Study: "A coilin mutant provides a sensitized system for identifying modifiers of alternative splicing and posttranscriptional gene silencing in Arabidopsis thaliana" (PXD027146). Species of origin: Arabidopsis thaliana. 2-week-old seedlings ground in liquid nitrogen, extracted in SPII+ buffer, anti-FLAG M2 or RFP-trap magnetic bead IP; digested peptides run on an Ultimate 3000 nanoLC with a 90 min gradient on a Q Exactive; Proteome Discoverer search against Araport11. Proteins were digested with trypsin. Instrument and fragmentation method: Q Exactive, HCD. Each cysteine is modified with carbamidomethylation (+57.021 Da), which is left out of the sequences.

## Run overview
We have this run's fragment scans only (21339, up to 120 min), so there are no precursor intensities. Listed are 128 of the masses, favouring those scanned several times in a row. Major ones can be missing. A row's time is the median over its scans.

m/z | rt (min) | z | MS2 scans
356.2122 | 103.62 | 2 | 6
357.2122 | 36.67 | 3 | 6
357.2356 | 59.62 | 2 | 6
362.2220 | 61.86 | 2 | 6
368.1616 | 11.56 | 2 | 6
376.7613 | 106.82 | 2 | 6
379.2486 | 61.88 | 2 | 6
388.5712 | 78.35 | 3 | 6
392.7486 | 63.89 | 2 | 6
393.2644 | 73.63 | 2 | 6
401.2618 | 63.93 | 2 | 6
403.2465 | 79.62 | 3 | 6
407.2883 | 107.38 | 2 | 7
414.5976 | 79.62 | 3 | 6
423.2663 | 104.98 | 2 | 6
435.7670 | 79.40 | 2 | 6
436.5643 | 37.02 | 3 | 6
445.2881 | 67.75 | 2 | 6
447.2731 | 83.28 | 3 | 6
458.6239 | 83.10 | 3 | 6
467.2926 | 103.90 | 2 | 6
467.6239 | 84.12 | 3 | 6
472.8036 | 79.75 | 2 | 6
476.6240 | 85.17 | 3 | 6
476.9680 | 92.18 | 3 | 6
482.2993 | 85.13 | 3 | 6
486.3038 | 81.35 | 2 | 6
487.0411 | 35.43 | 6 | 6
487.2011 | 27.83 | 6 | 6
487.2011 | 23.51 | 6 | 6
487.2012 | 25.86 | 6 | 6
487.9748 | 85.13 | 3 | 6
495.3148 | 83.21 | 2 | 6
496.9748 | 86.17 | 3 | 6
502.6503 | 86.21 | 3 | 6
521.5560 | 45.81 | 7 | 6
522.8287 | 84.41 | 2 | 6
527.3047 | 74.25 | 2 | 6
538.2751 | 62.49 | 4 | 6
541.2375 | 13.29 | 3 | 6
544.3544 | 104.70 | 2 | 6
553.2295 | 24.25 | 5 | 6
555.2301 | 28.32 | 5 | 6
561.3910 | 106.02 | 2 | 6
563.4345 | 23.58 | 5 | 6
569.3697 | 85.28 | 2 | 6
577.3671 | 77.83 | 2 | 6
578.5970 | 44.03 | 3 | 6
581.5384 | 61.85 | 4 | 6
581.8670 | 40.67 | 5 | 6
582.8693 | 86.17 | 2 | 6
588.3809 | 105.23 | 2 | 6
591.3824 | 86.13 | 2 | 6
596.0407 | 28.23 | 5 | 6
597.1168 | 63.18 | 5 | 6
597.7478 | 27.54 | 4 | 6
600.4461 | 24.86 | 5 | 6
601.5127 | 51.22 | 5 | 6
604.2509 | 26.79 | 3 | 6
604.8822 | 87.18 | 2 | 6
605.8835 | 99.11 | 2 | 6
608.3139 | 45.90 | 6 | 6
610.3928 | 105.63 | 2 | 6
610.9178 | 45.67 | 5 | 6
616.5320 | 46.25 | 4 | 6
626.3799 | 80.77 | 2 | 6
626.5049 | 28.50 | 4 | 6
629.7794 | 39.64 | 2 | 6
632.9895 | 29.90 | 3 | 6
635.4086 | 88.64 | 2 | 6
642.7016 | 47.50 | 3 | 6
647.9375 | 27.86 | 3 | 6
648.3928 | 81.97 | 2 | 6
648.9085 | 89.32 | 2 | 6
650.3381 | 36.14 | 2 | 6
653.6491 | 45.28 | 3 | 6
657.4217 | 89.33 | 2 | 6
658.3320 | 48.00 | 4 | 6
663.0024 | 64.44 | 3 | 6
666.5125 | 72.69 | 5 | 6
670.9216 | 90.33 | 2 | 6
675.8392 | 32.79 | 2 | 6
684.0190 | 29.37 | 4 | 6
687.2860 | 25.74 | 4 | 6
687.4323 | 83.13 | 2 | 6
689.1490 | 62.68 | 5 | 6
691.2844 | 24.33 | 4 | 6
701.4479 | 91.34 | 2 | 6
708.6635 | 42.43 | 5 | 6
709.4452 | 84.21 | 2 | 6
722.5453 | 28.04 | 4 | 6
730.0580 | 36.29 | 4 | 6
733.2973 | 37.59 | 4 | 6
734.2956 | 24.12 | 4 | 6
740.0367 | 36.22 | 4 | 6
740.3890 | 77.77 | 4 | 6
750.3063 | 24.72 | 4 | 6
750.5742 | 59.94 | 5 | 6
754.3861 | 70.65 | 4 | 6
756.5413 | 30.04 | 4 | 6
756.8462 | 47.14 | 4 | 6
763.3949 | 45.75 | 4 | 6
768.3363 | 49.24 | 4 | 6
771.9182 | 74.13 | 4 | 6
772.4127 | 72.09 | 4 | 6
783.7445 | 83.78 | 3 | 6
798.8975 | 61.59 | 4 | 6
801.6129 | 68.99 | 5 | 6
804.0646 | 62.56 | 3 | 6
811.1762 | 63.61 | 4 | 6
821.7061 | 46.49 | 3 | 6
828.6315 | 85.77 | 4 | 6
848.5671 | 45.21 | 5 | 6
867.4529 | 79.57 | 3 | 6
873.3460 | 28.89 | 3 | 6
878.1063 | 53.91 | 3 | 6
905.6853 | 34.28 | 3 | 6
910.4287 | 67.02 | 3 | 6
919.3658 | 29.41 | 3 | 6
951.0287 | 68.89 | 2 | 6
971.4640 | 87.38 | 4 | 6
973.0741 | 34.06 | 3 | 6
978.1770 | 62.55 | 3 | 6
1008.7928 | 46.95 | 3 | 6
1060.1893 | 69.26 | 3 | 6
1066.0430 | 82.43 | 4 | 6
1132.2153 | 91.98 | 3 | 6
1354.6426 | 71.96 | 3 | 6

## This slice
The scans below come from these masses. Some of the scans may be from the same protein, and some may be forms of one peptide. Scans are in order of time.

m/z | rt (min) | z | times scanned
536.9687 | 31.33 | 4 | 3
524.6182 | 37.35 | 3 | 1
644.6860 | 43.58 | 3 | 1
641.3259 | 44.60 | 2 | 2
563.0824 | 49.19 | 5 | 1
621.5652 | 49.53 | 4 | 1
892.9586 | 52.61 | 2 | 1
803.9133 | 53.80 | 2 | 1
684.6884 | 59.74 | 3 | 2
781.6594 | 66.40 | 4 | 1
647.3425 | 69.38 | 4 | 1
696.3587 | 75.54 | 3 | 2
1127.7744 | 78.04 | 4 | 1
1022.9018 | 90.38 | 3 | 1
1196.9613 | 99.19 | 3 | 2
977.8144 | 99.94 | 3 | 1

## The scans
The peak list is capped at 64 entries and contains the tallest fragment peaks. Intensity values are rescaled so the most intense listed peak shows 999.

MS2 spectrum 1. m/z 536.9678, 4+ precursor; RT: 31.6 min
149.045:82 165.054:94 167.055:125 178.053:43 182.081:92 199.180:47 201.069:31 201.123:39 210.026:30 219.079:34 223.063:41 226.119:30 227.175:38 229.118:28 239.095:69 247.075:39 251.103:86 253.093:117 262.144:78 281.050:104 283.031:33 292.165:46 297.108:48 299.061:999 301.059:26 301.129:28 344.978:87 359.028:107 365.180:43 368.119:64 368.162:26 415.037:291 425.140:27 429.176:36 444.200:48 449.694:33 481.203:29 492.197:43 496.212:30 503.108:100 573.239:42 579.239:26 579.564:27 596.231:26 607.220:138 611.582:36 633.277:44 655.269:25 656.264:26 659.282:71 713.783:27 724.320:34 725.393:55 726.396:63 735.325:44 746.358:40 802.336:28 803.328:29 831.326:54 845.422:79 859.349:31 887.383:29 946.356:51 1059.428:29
What it could be: unknown

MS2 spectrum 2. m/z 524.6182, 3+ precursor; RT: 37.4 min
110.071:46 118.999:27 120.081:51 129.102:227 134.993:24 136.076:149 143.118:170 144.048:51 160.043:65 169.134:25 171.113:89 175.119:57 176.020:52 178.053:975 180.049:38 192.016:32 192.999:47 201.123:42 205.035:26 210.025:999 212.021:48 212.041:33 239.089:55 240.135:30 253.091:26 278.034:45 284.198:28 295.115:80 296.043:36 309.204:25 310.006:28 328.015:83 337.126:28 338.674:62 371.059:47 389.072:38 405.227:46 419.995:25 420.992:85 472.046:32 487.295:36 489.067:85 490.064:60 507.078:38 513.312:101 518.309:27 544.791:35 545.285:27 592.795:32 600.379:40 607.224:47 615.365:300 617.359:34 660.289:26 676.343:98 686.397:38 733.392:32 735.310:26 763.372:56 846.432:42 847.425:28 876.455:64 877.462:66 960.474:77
What it could be:
* GLIAEKNCAPIMVR, probability 99%
Assigned peaks:
110.071 46 unassigned
118.999 27 unassigned
120.081 51 unassigned
129.102 227 unassigned
134.993 24 unassigned
136.076 149 unassigned
143.118 170 a(2)
144.048 51 unassigned
160.043 65 unassigned
169.134 25 unassigned
171.113 89 b(2)
175.119 57 y(1)
176.020 52 unassigned
178.053 975 unassigned
180.049 38 unassigned
192.016 32 unassigned
192.999 47 unassigned
201.123 42 unassigned
205.035 26 unassigned
210.025 999 unassigned
212.021 48 unassigned
212.041 33 unassigned
239.089 55 unassigned
240.135 30 unassigned
253.091 26 unassigned
278.034 45 unassigned
284.198 28 b(3)
295.115 80 unassigned
296.043 36 unassigned
309.204 25 unassigned
310.006 28 unassigned
328.015 83 unassigned
337.126 28 unassigned
338.674 62 unassigned
371.059 47 unassigned
389.072 38 unassigned
405.227 46 y(3)
419.995 25 unassigned
420.992 85 unassigned
472.046 32 unassigned
487.295 36 unassigned
489.067 85 unassigned
490.064 60 unassigned
507.078 38 unassigned
513.312 101 unassigned
518.309 27 y(4)
544.791 35 y(9)++
545.285 27 unassigned
592.795 32 unassigned
600.379 40 unassigned
607.224 47 unassigned
615.365 300 y(5)
617.359 34 unassigned
660.289 26 unassigned
676.343 98 unassigned
686.397 38 y(6)
733.392 32 unassigned
735.310 26 unassigned
763.372 56 unassigned
846.432 42 y(7)
847.425 28 unassigned
876.455 64 unassigned
877.462 66 unassigned
960.474 77 y(8)

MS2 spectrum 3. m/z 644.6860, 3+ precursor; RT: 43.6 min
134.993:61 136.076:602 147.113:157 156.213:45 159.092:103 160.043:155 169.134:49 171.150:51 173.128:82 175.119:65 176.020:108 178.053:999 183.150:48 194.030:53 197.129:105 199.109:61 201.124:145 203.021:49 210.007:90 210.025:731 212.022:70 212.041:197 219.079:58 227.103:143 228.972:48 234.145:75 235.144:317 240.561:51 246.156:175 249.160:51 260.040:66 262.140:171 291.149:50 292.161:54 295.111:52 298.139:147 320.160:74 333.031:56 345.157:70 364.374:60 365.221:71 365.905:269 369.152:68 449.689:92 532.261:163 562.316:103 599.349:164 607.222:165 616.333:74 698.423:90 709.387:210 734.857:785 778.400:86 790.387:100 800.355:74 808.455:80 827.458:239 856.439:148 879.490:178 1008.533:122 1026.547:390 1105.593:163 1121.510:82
What it could be:
* VTVKGNVEPEAVFQTVSK, probability 99%
Assigned peaks:
134.993 61 unassigned
136.076 602 unassigned
147.113 157 y(1)
156.213 45 unassigned
159.092 103 unassigned
160.043 155 unassigned
169.134 49 unassigned
171.150 51 unassigned
173.128 82 a(2)
175.119 65 unassigned
176.020 108 unassigned
178.053 999 unassigned
183.150 48 unassigned
194.030 53 unassigned
197.129 105 unassigned
199.109 61 unassigned
201.124 145 b(2)
203.021 49 unassigned
210.007 90 unassigned
210.025 731 unassigned
212.022 70 unassigned
212.041 197 unassigned
219.079 58 unassigned
227.103 143 unassigned
228.972 48 unassigned
234.145 75 y(2)
235.144 317 unassigned
240.561 51 unassigned
246.156 175 unassigned
249.160 51 unassigned
260.040 66 unassigned
262.140 171 unassigned
291.149 50 unassigned
292.161 54 unassigned
295.111 52 unassigned
298.139 147 unassigned
320.160 74 unassigned
333.031 56 unassigned
345.157 70 unassigned
364.374 60 unassigned
365.221 71 unassigned
365.905 269 unassigned
369.152 68 unassigned
449.689 92 unassigned
532.261 163 unassigned
562.316 103 y(5)
599.349 164 b(6)
607.222 165 unassigned
616.333 74 unassigned
698.423 90 b(7)
709.387 210 y(6)
734.857 785 unassigned
778.400 86 unassigned
790.387 100 unassigned
800.355 74 unassigned
808.455 80 y(7)
827.458 239 b(8)
856.439 148 unassigned
879.490 178 y(8)
1008.533 122 y(9)
1026.547 390 unassigned
1105.593 163 y(10)
1121.510 82 unassigned

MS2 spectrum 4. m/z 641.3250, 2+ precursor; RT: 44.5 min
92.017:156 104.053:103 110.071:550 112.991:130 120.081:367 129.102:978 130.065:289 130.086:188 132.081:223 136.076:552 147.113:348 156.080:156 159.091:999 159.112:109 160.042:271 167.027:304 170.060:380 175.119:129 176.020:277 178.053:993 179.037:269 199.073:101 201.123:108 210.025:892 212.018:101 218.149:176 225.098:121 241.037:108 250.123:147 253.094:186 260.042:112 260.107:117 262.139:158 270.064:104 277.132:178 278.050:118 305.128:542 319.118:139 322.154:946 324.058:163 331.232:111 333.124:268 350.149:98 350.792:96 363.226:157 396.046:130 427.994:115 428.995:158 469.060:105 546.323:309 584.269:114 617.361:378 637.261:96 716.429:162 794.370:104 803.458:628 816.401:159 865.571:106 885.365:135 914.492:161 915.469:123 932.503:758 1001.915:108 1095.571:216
What it could be:
* WYESVASQLAK, probability 99%
Assigned peaks:
92.017 156 unassigned
104.053 103 unassigned
110.071 550 unassigned
112.991 130 unassigned
120.081 367 unassigned
129.102 978 y(1)-H2O
130.065 289 unassigned
130.086 188 y(1)-NH3
132.081 223 unassigned
136.076 552 Imm-Y
147.113 348 y(1)
156.080 156 unassigned
159.091 999 Imm-W
159.112 109 unassigned
160.042 271 unassigned
167.027 304 unassigned
170.060 380 unassigned
175.119 129 unassigned
176.020 277 unassigned
178.053 993 unassigned
179.037 269 unassigned
199.073 101 unassigned
201.123 108 y(2)-NH3
210.025 892 unassigned
212.018 101 unassigned
218.149 176 y(2)
225.098 121 unassigned
241.037 108 unassigned
250.123 147 unassigned
253.094 186 unassigned
260.042 112 unassigned
260.107 117 unassigned
262.139 158 unassigned
270.064 104 unassigned
277.132 178 unassigned
278.050 118 unassigned
305.128 542 unassigned
319.118 139 unassigned
322.154 946 a(2)
324.058 163 unassigned
331.232 111 y(3)
333.124 268 unassigned
350.149 98 b(2)
350.792 96 unassigned
363.226 157 unassigned
396.046 130 unassigned
427.994 115 unassigned
428.995 158 unassigned
469.060 105 unassigned
546.323 309 y(5)
584.269 114 unassigned
617.361 378 y(6)
637.261 96 unassigned
716.429 162 y(7)
794.370 104 unassigned
803.458 628 y(8)
816.401 159 unassigned
865.571 106 unassigned
885.365 135 unassigned
914.492 161 y(9)-H2O
915.469 123 y(9)-NH3
932.503 758 y(9)
1001.915 108 unassigned
1095.571 216 y(10)

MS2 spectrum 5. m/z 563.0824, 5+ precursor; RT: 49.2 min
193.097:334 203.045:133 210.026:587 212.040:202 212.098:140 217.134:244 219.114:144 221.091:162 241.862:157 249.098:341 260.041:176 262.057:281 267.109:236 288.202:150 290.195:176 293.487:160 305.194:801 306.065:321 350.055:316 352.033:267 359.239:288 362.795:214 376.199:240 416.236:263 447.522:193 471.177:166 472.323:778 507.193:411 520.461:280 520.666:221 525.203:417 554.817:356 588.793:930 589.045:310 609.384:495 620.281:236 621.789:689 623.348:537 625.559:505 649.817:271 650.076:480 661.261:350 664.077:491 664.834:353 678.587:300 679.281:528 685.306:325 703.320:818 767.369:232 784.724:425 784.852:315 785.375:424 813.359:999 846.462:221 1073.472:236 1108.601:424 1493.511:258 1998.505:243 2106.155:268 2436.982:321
What it could be:
* TGGPFGTMRFDAEQAHGANSGIHIALR, probability 90%
Assigned peaks:
193.097 334 unassigned
203.045 133 unassigned
210.026 587 unassigned
212.040 202 unassigned
212.098 140 unassigned
217.134 244 unassigned
219.114 144 unassigned
221.091 162 unassigned
241.862 157 unassigned
249.098 341 unassigned
260.041 176 unassigned
262.057 281 unassigned
267.109 236 unassigned
288.202 150 y(2)
290.195 176 unassigned
293.487 160 unassigned
305.194 801 y(5)++
306.065 321 unassigned
350.055 316 unassigned
352.033 267 unassigned
359.239 288 y(3)
362.795 214 unassigned
376.199 240 unassigned
416.236 263 unassigned
447.522 193 unassigned
471.177 166 unassigned
472.323 778 y(4)
507.193 411 unassigned
520.461 280 unassigned
520.666 221 unassigned
525.203 417 unassigned
554.817 356 y(11)++
588.793 930 unassigned
589.045 310 unassigned
609.384 495 y(5)
620.281 236 unassigned
621.789 689 unassigned
623.348 537 y(12)++
625.559 505 unassigned
649.817 271 unassigned
650.076 480 unassigned
661.261 350 unassigned
664.077 491 unassigned
664.834 353 unassigned
678.587 300 unassigned
679.281 528 unassigned
685.306 325 unassigned
703.320 818 unassigned
767.369 232 unassigned
784.724 425 y(22)+++
784.852 315 unassigned
785.375 424 unassigned
813.359 999 unassigned
846.462 221 unassigned
1073.472 236 unassigned
1108.601 424 unassigned
1493.511 258 unassigned
1998.505 243 unassigned
2106.155 268 unassigned
2436.982 321 unassigned

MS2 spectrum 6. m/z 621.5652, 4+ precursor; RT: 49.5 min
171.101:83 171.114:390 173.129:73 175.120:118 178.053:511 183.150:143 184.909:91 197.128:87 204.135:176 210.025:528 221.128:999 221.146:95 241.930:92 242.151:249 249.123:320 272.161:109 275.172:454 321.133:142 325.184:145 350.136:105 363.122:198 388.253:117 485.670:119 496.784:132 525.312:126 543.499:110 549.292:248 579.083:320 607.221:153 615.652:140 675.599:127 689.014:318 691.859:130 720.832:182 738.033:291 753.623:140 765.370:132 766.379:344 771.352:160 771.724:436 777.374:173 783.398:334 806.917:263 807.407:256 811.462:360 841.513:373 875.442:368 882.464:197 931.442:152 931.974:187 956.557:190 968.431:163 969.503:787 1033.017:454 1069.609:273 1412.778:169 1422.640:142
What it could be:
* AVTFSDLHTEEGVKSVEEHLAGK, probability 99%
Assigned peaks:
171.101 83 unassigned
171.114 390 b(2)
173.129 73 unassigned
175.120 118 unassigned
178.053 511 unassigned
183.150 143 unassigned
184.909 91 unassigned
197.128 87 unassigned
204.135 176 y(2)
210.025 528 unassigned
221.128 999 int(TF-CO)
221.146 95 unassigned
241.930 92 unassigned
242.151 249 int(LAG)
249.123 320 int(TF)
272.161 109 b(3)
275.172 454 y(3)
321.133 142 unassigned
325.184 145 unassigned
350.136 105 int(FSD)
363.122 198 unassigned
388.253 117 y(4)
485.670 119 unassigned
496.784 132 unassigned
525.312 126 y(5)
543.499 110 unassigned
549.292 248 y(10)++
579.083 320 unassigned
607.221 153 unassigned
615.652 140 unassigned
675.599 127 unassigned
689.014 318 y(19)+++
691.859 130 y(13)++
720.832 182 unassigned
738.033 291 y(20)+++
753.623 140 unassigned
765.370 132 unassigned
766.379 344 y(7)-NH3
771.352 160 unassigned
771.724 436 y(21)+++
777.374 173 unassigned
783.398 334 y(7)
806.917 263 y(15)++
807.407 256 unassigned
811.462 360 unassigned
841.513 373 unassigned
875.442 368 y(16)++
882.464 197 y(8)
931.442 152 unassigned
931.974 187 y(17)++
956.557 190 unassigned
968.431 163 unassigned
969.503 787 y(9)
1033.017 454 y(19)++
1069.609 273 unassigned
1412.778 169 unassigned
1422.640 142 unassigned

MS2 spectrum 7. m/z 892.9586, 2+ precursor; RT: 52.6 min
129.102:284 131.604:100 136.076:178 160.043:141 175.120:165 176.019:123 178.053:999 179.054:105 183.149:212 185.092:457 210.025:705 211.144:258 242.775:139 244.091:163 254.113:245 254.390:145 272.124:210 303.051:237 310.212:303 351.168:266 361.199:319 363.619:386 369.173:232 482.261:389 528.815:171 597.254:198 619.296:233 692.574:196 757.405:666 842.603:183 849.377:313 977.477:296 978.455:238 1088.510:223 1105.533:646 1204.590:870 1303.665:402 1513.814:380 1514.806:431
What it could be:
* (+42.01)-AASPLVVQKTEEEWR, probability 99%
Assigned peaks:
129.102 284 unassigned
131.604 100 unassigned
136.076 178 unassigned
160.043 141 unassigned
175.120 165 y(1)
176.019 123 unassigned
178.053 999 unassigned
179.054 105 unassigned
183.149 212 int(PL-CO)
185.092 457 b(2)
210.025 705 unassigned
211.144 258 int(PL)
242.775 139 unassigned
244.091 163 unassigned
254.113 245 b(3)-H2O
254.390 145 unassigned
272.124 210 b(3)
303.051 237 unassigned
310.212 303 int(PLV)
351.168 266 b(4)-H2O
361.199 319 y(2)
363.619 386 unassigned
369.173 232 b(4)
482.261 389 b(5)
528.815 171 unassigned
597.254 198 unassigned
619.296 233 y(4)
692.574 196 unassigned
757.405 666 y(12)++
842.603 183 unassigned
849.377 313 y(6)
977.477 296 y(7)
978.455 238 unassigned
1088.510 223 y(8)-NH3
1105.533 646 y(8)
1204.590 870 y(9)
1303.665 402 y(10)
1513.814 380 y(12)
1514.806 431 y(12) M+1

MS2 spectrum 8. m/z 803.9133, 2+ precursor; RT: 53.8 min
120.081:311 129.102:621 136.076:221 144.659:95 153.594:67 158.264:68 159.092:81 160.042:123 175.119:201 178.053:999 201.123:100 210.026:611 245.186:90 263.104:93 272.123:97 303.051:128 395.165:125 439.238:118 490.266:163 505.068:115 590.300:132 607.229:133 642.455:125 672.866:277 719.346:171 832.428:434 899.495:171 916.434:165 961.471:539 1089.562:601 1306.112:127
What it could be:
* FDVGVKEIEGWTAR, probability 99%
Assigned peaks:
120.081 311 Imm-F
129.102 621 unassigned
136.076 221 unassigned
144.659 95 unassigned
153.594 67 unassigned
158.264 68 unassigned
159.092 81 Imm-W
160.042 123 unassigned
175.119 201 y(1)
178.053 999 unassigned
201.123 100 unassigned
210.026 611 unassigned
245.186 90 unassigned
263.104 93 b(2)
272.123 97 int(DVG)
303.051 128 unassigned
395.165 125 unassigned
439.238 118 unassigned
490.266 163 unassigned
505.068 115 unassigned
590.300 132 y(5)
607.229 133 unassigned
642.455 125 unassigned
672.866 277 y(12)++
719.346 171 y(6)
832.428 434 y(7)
899.495 171 unassigned
916.434 165 unassigned
961.471 539 y(8)
1089.562 601 y(9)
1306.112 127 unassigned

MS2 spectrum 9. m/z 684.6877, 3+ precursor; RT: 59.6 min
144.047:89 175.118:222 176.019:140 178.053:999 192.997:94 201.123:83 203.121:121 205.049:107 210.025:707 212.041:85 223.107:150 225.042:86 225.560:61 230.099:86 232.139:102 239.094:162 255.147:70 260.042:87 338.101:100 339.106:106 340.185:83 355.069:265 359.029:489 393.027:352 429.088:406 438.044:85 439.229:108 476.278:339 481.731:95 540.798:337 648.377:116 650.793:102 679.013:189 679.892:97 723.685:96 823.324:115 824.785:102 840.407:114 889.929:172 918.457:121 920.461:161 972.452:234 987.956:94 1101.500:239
What it could be:
* VTERELEDEFRAFGVVR, probability 90%
Assigned peaks:
144.047 89 unassigned
175.118 222 y(1)
176.019 140 unassigned
178.053 999 unassigned
192.997 94 unassigned
201.123 83 b(2)
203.121 121 unassigned
205.049 107 unassigned
210.025 707 unassigned
212.041 85 unassigned
223.107 150 unassigned
225.042 86 unassigned
225.560 61 unassigned
230.099 86 unassigned
232.139 102 unassigned
239.094 162 unassigned
255.147 70 unassigned
260.042 87 unassigned
338.101 100 unassigned
339.106 106 unassigned
340.185 83 unassigned
355.069 265 unassigned
359.029 489 unassigned
393.027 352 unassigned
429.088 406 unassigned
438.044 85 unassigned
439.229 108 unassigned
476.278 339 y(8)++
481.731 95 unassigned
540.798 337 y(9)++
648.377 116 y(6)
650.793 102 unassigned
679.013 189 precursor-NH3+++
679.892 97 unassigned
723.685 96 unassigned
823.324 115 unassigned
824.785 102 unassigned
840.407 114 b(14)++
889.929 172 b(15)++
918.457 121 unassigned
920.461 161 unassigned
972.452 234 b(8)
987.956 94 unassigned
1101.500 239 b(9)

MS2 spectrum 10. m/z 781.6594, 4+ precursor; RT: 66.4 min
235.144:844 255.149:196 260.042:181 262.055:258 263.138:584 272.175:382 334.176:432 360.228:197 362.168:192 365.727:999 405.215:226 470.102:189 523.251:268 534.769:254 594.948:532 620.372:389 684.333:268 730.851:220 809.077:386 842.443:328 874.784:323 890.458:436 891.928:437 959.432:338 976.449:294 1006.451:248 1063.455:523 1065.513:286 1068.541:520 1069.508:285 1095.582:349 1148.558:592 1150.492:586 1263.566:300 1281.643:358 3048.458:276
What it could be:
* VYAAVPVKPSDAFPNASKWYESVASQLAK, probability 60%
Assigned peaks:
235.144 844 a(2)
255.149 196 unassigned
260.042 181 unassigned
262.055 258 unassigned
263.138 584 b(2)
272.175 382 unassigned
334.176 432 b(3)
360.228 197 unassigned
362.168 192 unassigned
365.727 999 unassigned
405.215 226 b(4)
470.102 189 unassigned
523.251 268 unassigned
534.769 254 unassigned
594.948 532 unassigned
620.372 389 unassigned
684.333 268 unassigned
730.851 220 unassigned
809.077 386 unassigned
842.443 328 unassigned
874.784 323 unassigned
890.458 436 unassigned
891.928 437 unassigned
959.432 338 unassigned
976.449 294 unassigned
1006.451 248 unassigned
1063.455 523 unassigned
1065.513 286 unassigned
1068.541 520 unassigned
1069.508 285 unassigned
1095.582 349 y(10)
1148.558 592 y(21)++
1150.492 586 unassigned
1263.566 300 unassigned
1281.643 358 y(11)
3048.458 276 unassigned

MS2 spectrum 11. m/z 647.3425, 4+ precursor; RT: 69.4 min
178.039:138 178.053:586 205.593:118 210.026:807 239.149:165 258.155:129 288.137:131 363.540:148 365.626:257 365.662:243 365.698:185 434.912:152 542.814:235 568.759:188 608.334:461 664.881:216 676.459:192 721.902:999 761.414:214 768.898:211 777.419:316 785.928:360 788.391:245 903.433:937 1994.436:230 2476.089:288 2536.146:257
What it could be:
* RTPGFTGADLQNLMNEAAILAARR, probability 90%
Assigned peaks:
178.039 138 unassigned
178.053 586 unassigned
205.593 118 unassigned
210.026 807 unassigned
239.149 165 unassigned
258.155 129 b(2)
288.137 131 unassigned
363.540 148 unassigned
365.626 257 unassigned
365.662 243 unassigned
365.698 185 unassigned
434.912 152 unassigned
542.814 235 y(10)++
568.759 188 unassigned
608.334 461 y(11)++
664.881 216 y(12)++
676.459 192 unassigned
721.902 999 y(13)++
761.414 214 unassigned
768.898 211 unassigned
777.419 316 y(14)-NH3++
785.928 360 y(14)++
788.391 245 b(8)
903.433 937 b(9)
1994.436 230 unassigned
2476.089 288 unassigned
2536.146 257 unassigned

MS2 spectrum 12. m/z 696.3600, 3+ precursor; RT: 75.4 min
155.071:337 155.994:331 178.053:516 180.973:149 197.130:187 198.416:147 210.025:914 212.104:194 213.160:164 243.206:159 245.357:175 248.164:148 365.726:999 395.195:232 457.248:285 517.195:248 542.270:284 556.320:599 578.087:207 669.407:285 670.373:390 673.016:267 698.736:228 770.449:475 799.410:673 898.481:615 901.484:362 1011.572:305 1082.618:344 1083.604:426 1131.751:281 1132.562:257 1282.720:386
What it could be:
* APGTAMEFSLAIVEKFYGR, probability 90%
Assigned peaks:
155.071 337 unassigned
155.994 331 unassigned
178.053 516 unassigned
180.973 149 unassigned
197.130 187 unassigned
198.416 147 unassigned
210.025 914 unassigned
212.104 194 unassigned
213.160 164 unassigned
243.206 159 unassigned
245.357 175 unassigned
248.164 148 unassigned
365.726 999 unassigned
395.195 232 unassigned
457.248 285 unassigned
517.195 248 unassigned
542.270 284 y(4)
556.320 599 unassigned
578.087 207 unassigned
669.407 285 unassigned
670.373 390 y(5)
673.016 267 unassigned
698.736 228 unassigned
770.449 475 unassigned
799.410 673 y(6)
898.481 615 y(7)
901.484 362 unassigned
1011.572 305 y(8)
1082.618 344 y(9)
1083.604 426 unassigned
1131.751 281 unassigned
1132.562 257 unassigned
1282.720 386 y(11)

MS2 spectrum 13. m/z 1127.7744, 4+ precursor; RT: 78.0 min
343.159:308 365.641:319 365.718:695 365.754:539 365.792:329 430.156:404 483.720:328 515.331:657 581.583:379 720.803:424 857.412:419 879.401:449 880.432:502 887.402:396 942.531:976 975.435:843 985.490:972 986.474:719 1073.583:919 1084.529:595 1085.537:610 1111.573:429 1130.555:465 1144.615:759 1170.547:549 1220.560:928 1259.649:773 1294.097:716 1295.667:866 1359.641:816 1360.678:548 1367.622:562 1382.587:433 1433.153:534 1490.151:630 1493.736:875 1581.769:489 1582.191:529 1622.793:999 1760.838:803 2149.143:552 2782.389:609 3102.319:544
What it could be:
* QFDQKLNEVLEGQDEFFTSYDDVHESFDAMGLQENLLR at M+1, probability 90%
Assigned peaks:
343.159 308 int(NEV)
365.641 319 unassigned
365.718 695 unassigned
365.754 539 unassigned
365.792 329 unassigned
430.156 404 int(EGQD)
483.720 328 unassigned
515.331 657 y(4)
581.583 379 unassigned
720.803 424 unassigned
857.412 419 b(7)-NH3
879.401 449 unassigned
880.432 502 y(15)++
887.402 396 b(15)++
942.531 976 y(8)
975.435 843 unassigned
985.490 972 b(8)-H2O
986.474 719 b(8)-NH3
1073.583 919 y(9)
1084.529 595 b(9)-H2O
1085.537 610 b(9)-NH3
1111.573 429 unassigned
1130.555 465 unassigned
1144.615 759 y(10)
1170.547 549 unassigned
1220.560 928 y(21)++
1259.649 773 y(11)
1294.097 716 y(22)++
1295.667 866 unassigned
1359.641 816 unassigned
1360.678 548 unassigned
1367.622 562 y(23)++
1382.587 433 unassigned
1433.153 534 unassigned
1490.151 630 unassigned
1493.736 875 y(13)
1581.769 489 unassigned
1582.191 529 y(27)++
1622.793 999 y(14)
1760.838 803 unassigned
2149.143 552 unassigned
2782.389 609 unassigned
3102.319 544 unassigned

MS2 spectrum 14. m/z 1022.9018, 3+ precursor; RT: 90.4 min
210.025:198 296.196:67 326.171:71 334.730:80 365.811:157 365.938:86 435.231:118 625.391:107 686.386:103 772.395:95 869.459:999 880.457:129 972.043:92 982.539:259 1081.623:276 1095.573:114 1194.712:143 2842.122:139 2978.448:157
What it could be:
* LVAEVLLDEVAEKSFDLIVLPGGLNGAQR at M+1, probability 60%
Assigned peaks:
210.025 198 unassigned
296.196 67 unassigned
326.171 71 unassigned
334.730 80 unassigned
365.811 157 unassigned
365.938 86 unassigned
435.231 118 y(9)++
625.391 107 b(6)
686.386 103 unassigned
772.395 95 y(8)
869.459 999 y(9)
880.457 129 unassigned
972.043 92 unassigned
982.539 259 b(9)
1081.623 276 b(10)
1095.573 114 unassigned
1194.712 143 y(12)
2842.122 139 unassigned
2978.448 157 unassigned

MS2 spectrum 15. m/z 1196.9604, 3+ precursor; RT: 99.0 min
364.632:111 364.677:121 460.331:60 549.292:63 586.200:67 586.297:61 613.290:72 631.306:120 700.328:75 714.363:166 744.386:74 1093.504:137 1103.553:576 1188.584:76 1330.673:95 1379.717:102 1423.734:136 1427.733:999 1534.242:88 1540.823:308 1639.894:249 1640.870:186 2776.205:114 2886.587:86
What it could be:
* MVADTLLSDITDSVFDLIVLPGGLPGGETLKNCK, probability 90%
Assigned peaks:
364.632 111 unassigned
364.677 121 unassigned
460.331 60 unassigned
549.292 63 y(4)
586.200 67 unassigned
586.297 61 unassigned
613.290 72 b(6)-H2O
631.306 120 b(6)
700.328 75 unassigned
714.363 166 y(14)++
744.386 74 b(7)
1093.504 137 unassigned
1103.553 576 y(10)
1188.584 76 unassigned
1330.673 95 y(13)
1379.717 102 y(26)++
1423.734 136 unassigned
1427.733 999 y(14)
1534.242 88 unassigned
1540.823 308 y(15)
1639.894 249 y(16)
1640.870 186 unassigned
2776.205 114 unassigned
2886.587 86 unassigned

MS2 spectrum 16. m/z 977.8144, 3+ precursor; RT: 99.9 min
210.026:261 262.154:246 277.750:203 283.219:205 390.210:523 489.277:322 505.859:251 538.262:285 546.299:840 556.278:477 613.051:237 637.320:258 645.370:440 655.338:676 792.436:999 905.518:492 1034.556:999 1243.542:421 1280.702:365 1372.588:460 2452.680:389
What it could be:
* AVAGEAGVPFFSCAASEFVELFVGVGASR, probability 90%
Assigned peaks:
210.026 261 unassigned
262.154 246 y(2)
277.750 203 unassigned
283.219 205 unassigned
390.210 523 y(4)
489.277 322 y(5)
505.859 251 unassigned
538.262 285 b(7)-H2O
546.299 840 y(6)
556.278 477 b(7)
613.051 237 unassigned
637.320 258 b(8)-H2O
645.370 440 y(7)
655.338 676 b(8)
792.436 999 y(8)
905.518 492 y(9)
1034.556 999 y(10)
1243.542 421 unassigned
1280.702 365 y(12)
1372.588 460 unassigned
2452.680 389 unassigned

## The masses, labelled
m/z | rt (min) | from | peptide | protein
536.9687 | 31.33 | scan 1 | not assigned | -
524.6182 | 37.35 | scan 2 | GLIAEKNCAPIMVR | APX1
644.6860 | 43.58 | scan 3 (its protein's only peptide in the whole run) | VTVKGNVEPEAVFQTVSK | CCH (rests on one peptide)
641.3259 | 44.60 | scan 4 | WYESVASQLAK | At5g19510
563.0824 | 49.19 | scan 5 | TGGPFGTMRFDAEQAHGANSGIHIALR | APX1
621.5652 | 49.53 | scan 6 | AVTFSDLHTEEGVKSVEEHLAGK | At5g19510
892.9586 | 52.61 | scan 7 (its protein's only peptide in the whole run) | (+42.01)-AASPLVVQKTEEEWR | MSRB5 (rests on one peptide)
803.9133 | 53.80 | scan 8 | FDVGVKEIEGWTAR | RPS15AA (or a close relative)
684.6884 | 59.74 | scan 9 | VTERELEDEFRAFGVVR | RSZ22
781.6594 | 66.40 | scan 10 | VYAAVPVKPSDAFPNASKWYESVASQLAK (uncertain) | At5g19510, if the peptide is right
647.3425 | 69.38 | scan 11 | RTPGFTGADLQNLMNEAAILAARR | FTSH5 (or a close relative)
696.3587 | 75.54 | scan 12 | APGTAMEFSLAIVEKFYGR | DJ1A
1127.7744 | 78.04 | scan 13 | QFDQKLNEVLEGQDEFFTSYDDVHESFDAMGLQENLLR at M+1 | EIF4A1
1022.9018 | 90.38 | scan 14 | LVAEVLLDEVAEKSFDLIVLPGGLNGAQR at M+1 (uncertain) | DJ1A, if the peptide is right
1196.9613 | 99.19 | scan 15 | MVADTLLSDITDSVFDLIVLPGGLPGGETLKNCK | DJ1A
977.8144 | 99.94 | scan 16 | AVAGEAGVPFFSCAASEFVELFVGVGASR | FTSH5 (or a close relative)

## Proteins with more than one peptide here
- Scans 2 and 5: 2 peptides of L-ascorbate peroxidase 1, cytosolic (APX1, Q05431). These scans cover residues 25-38 and 53-79 of its 250 residues.
- Scans 4 and 6: 2 peptides of Elongation factor 1-beta 2 (At5g19510, Q9SCX3). These scans cover residues 2-24 and 57-67 of its 224 residues. Scan 10 may belong here too.
- Scans 11 and 16: 2 peptides of ATP-dependent zinc metalloprotease FTSH 5, chloroplastic (FTSH5, Q9FH02). These scans cover residues 302-330 and 450-473 of its 704 residues. Each could also come from a close relative.
- Scans 12 and 15: 2 peptides of Protein DJ-1 homolog A (DJ1A, Q9FPF0). These scans cover residues 54-87 and 362-380 of its 392 residues. Scan 14 may belong here too.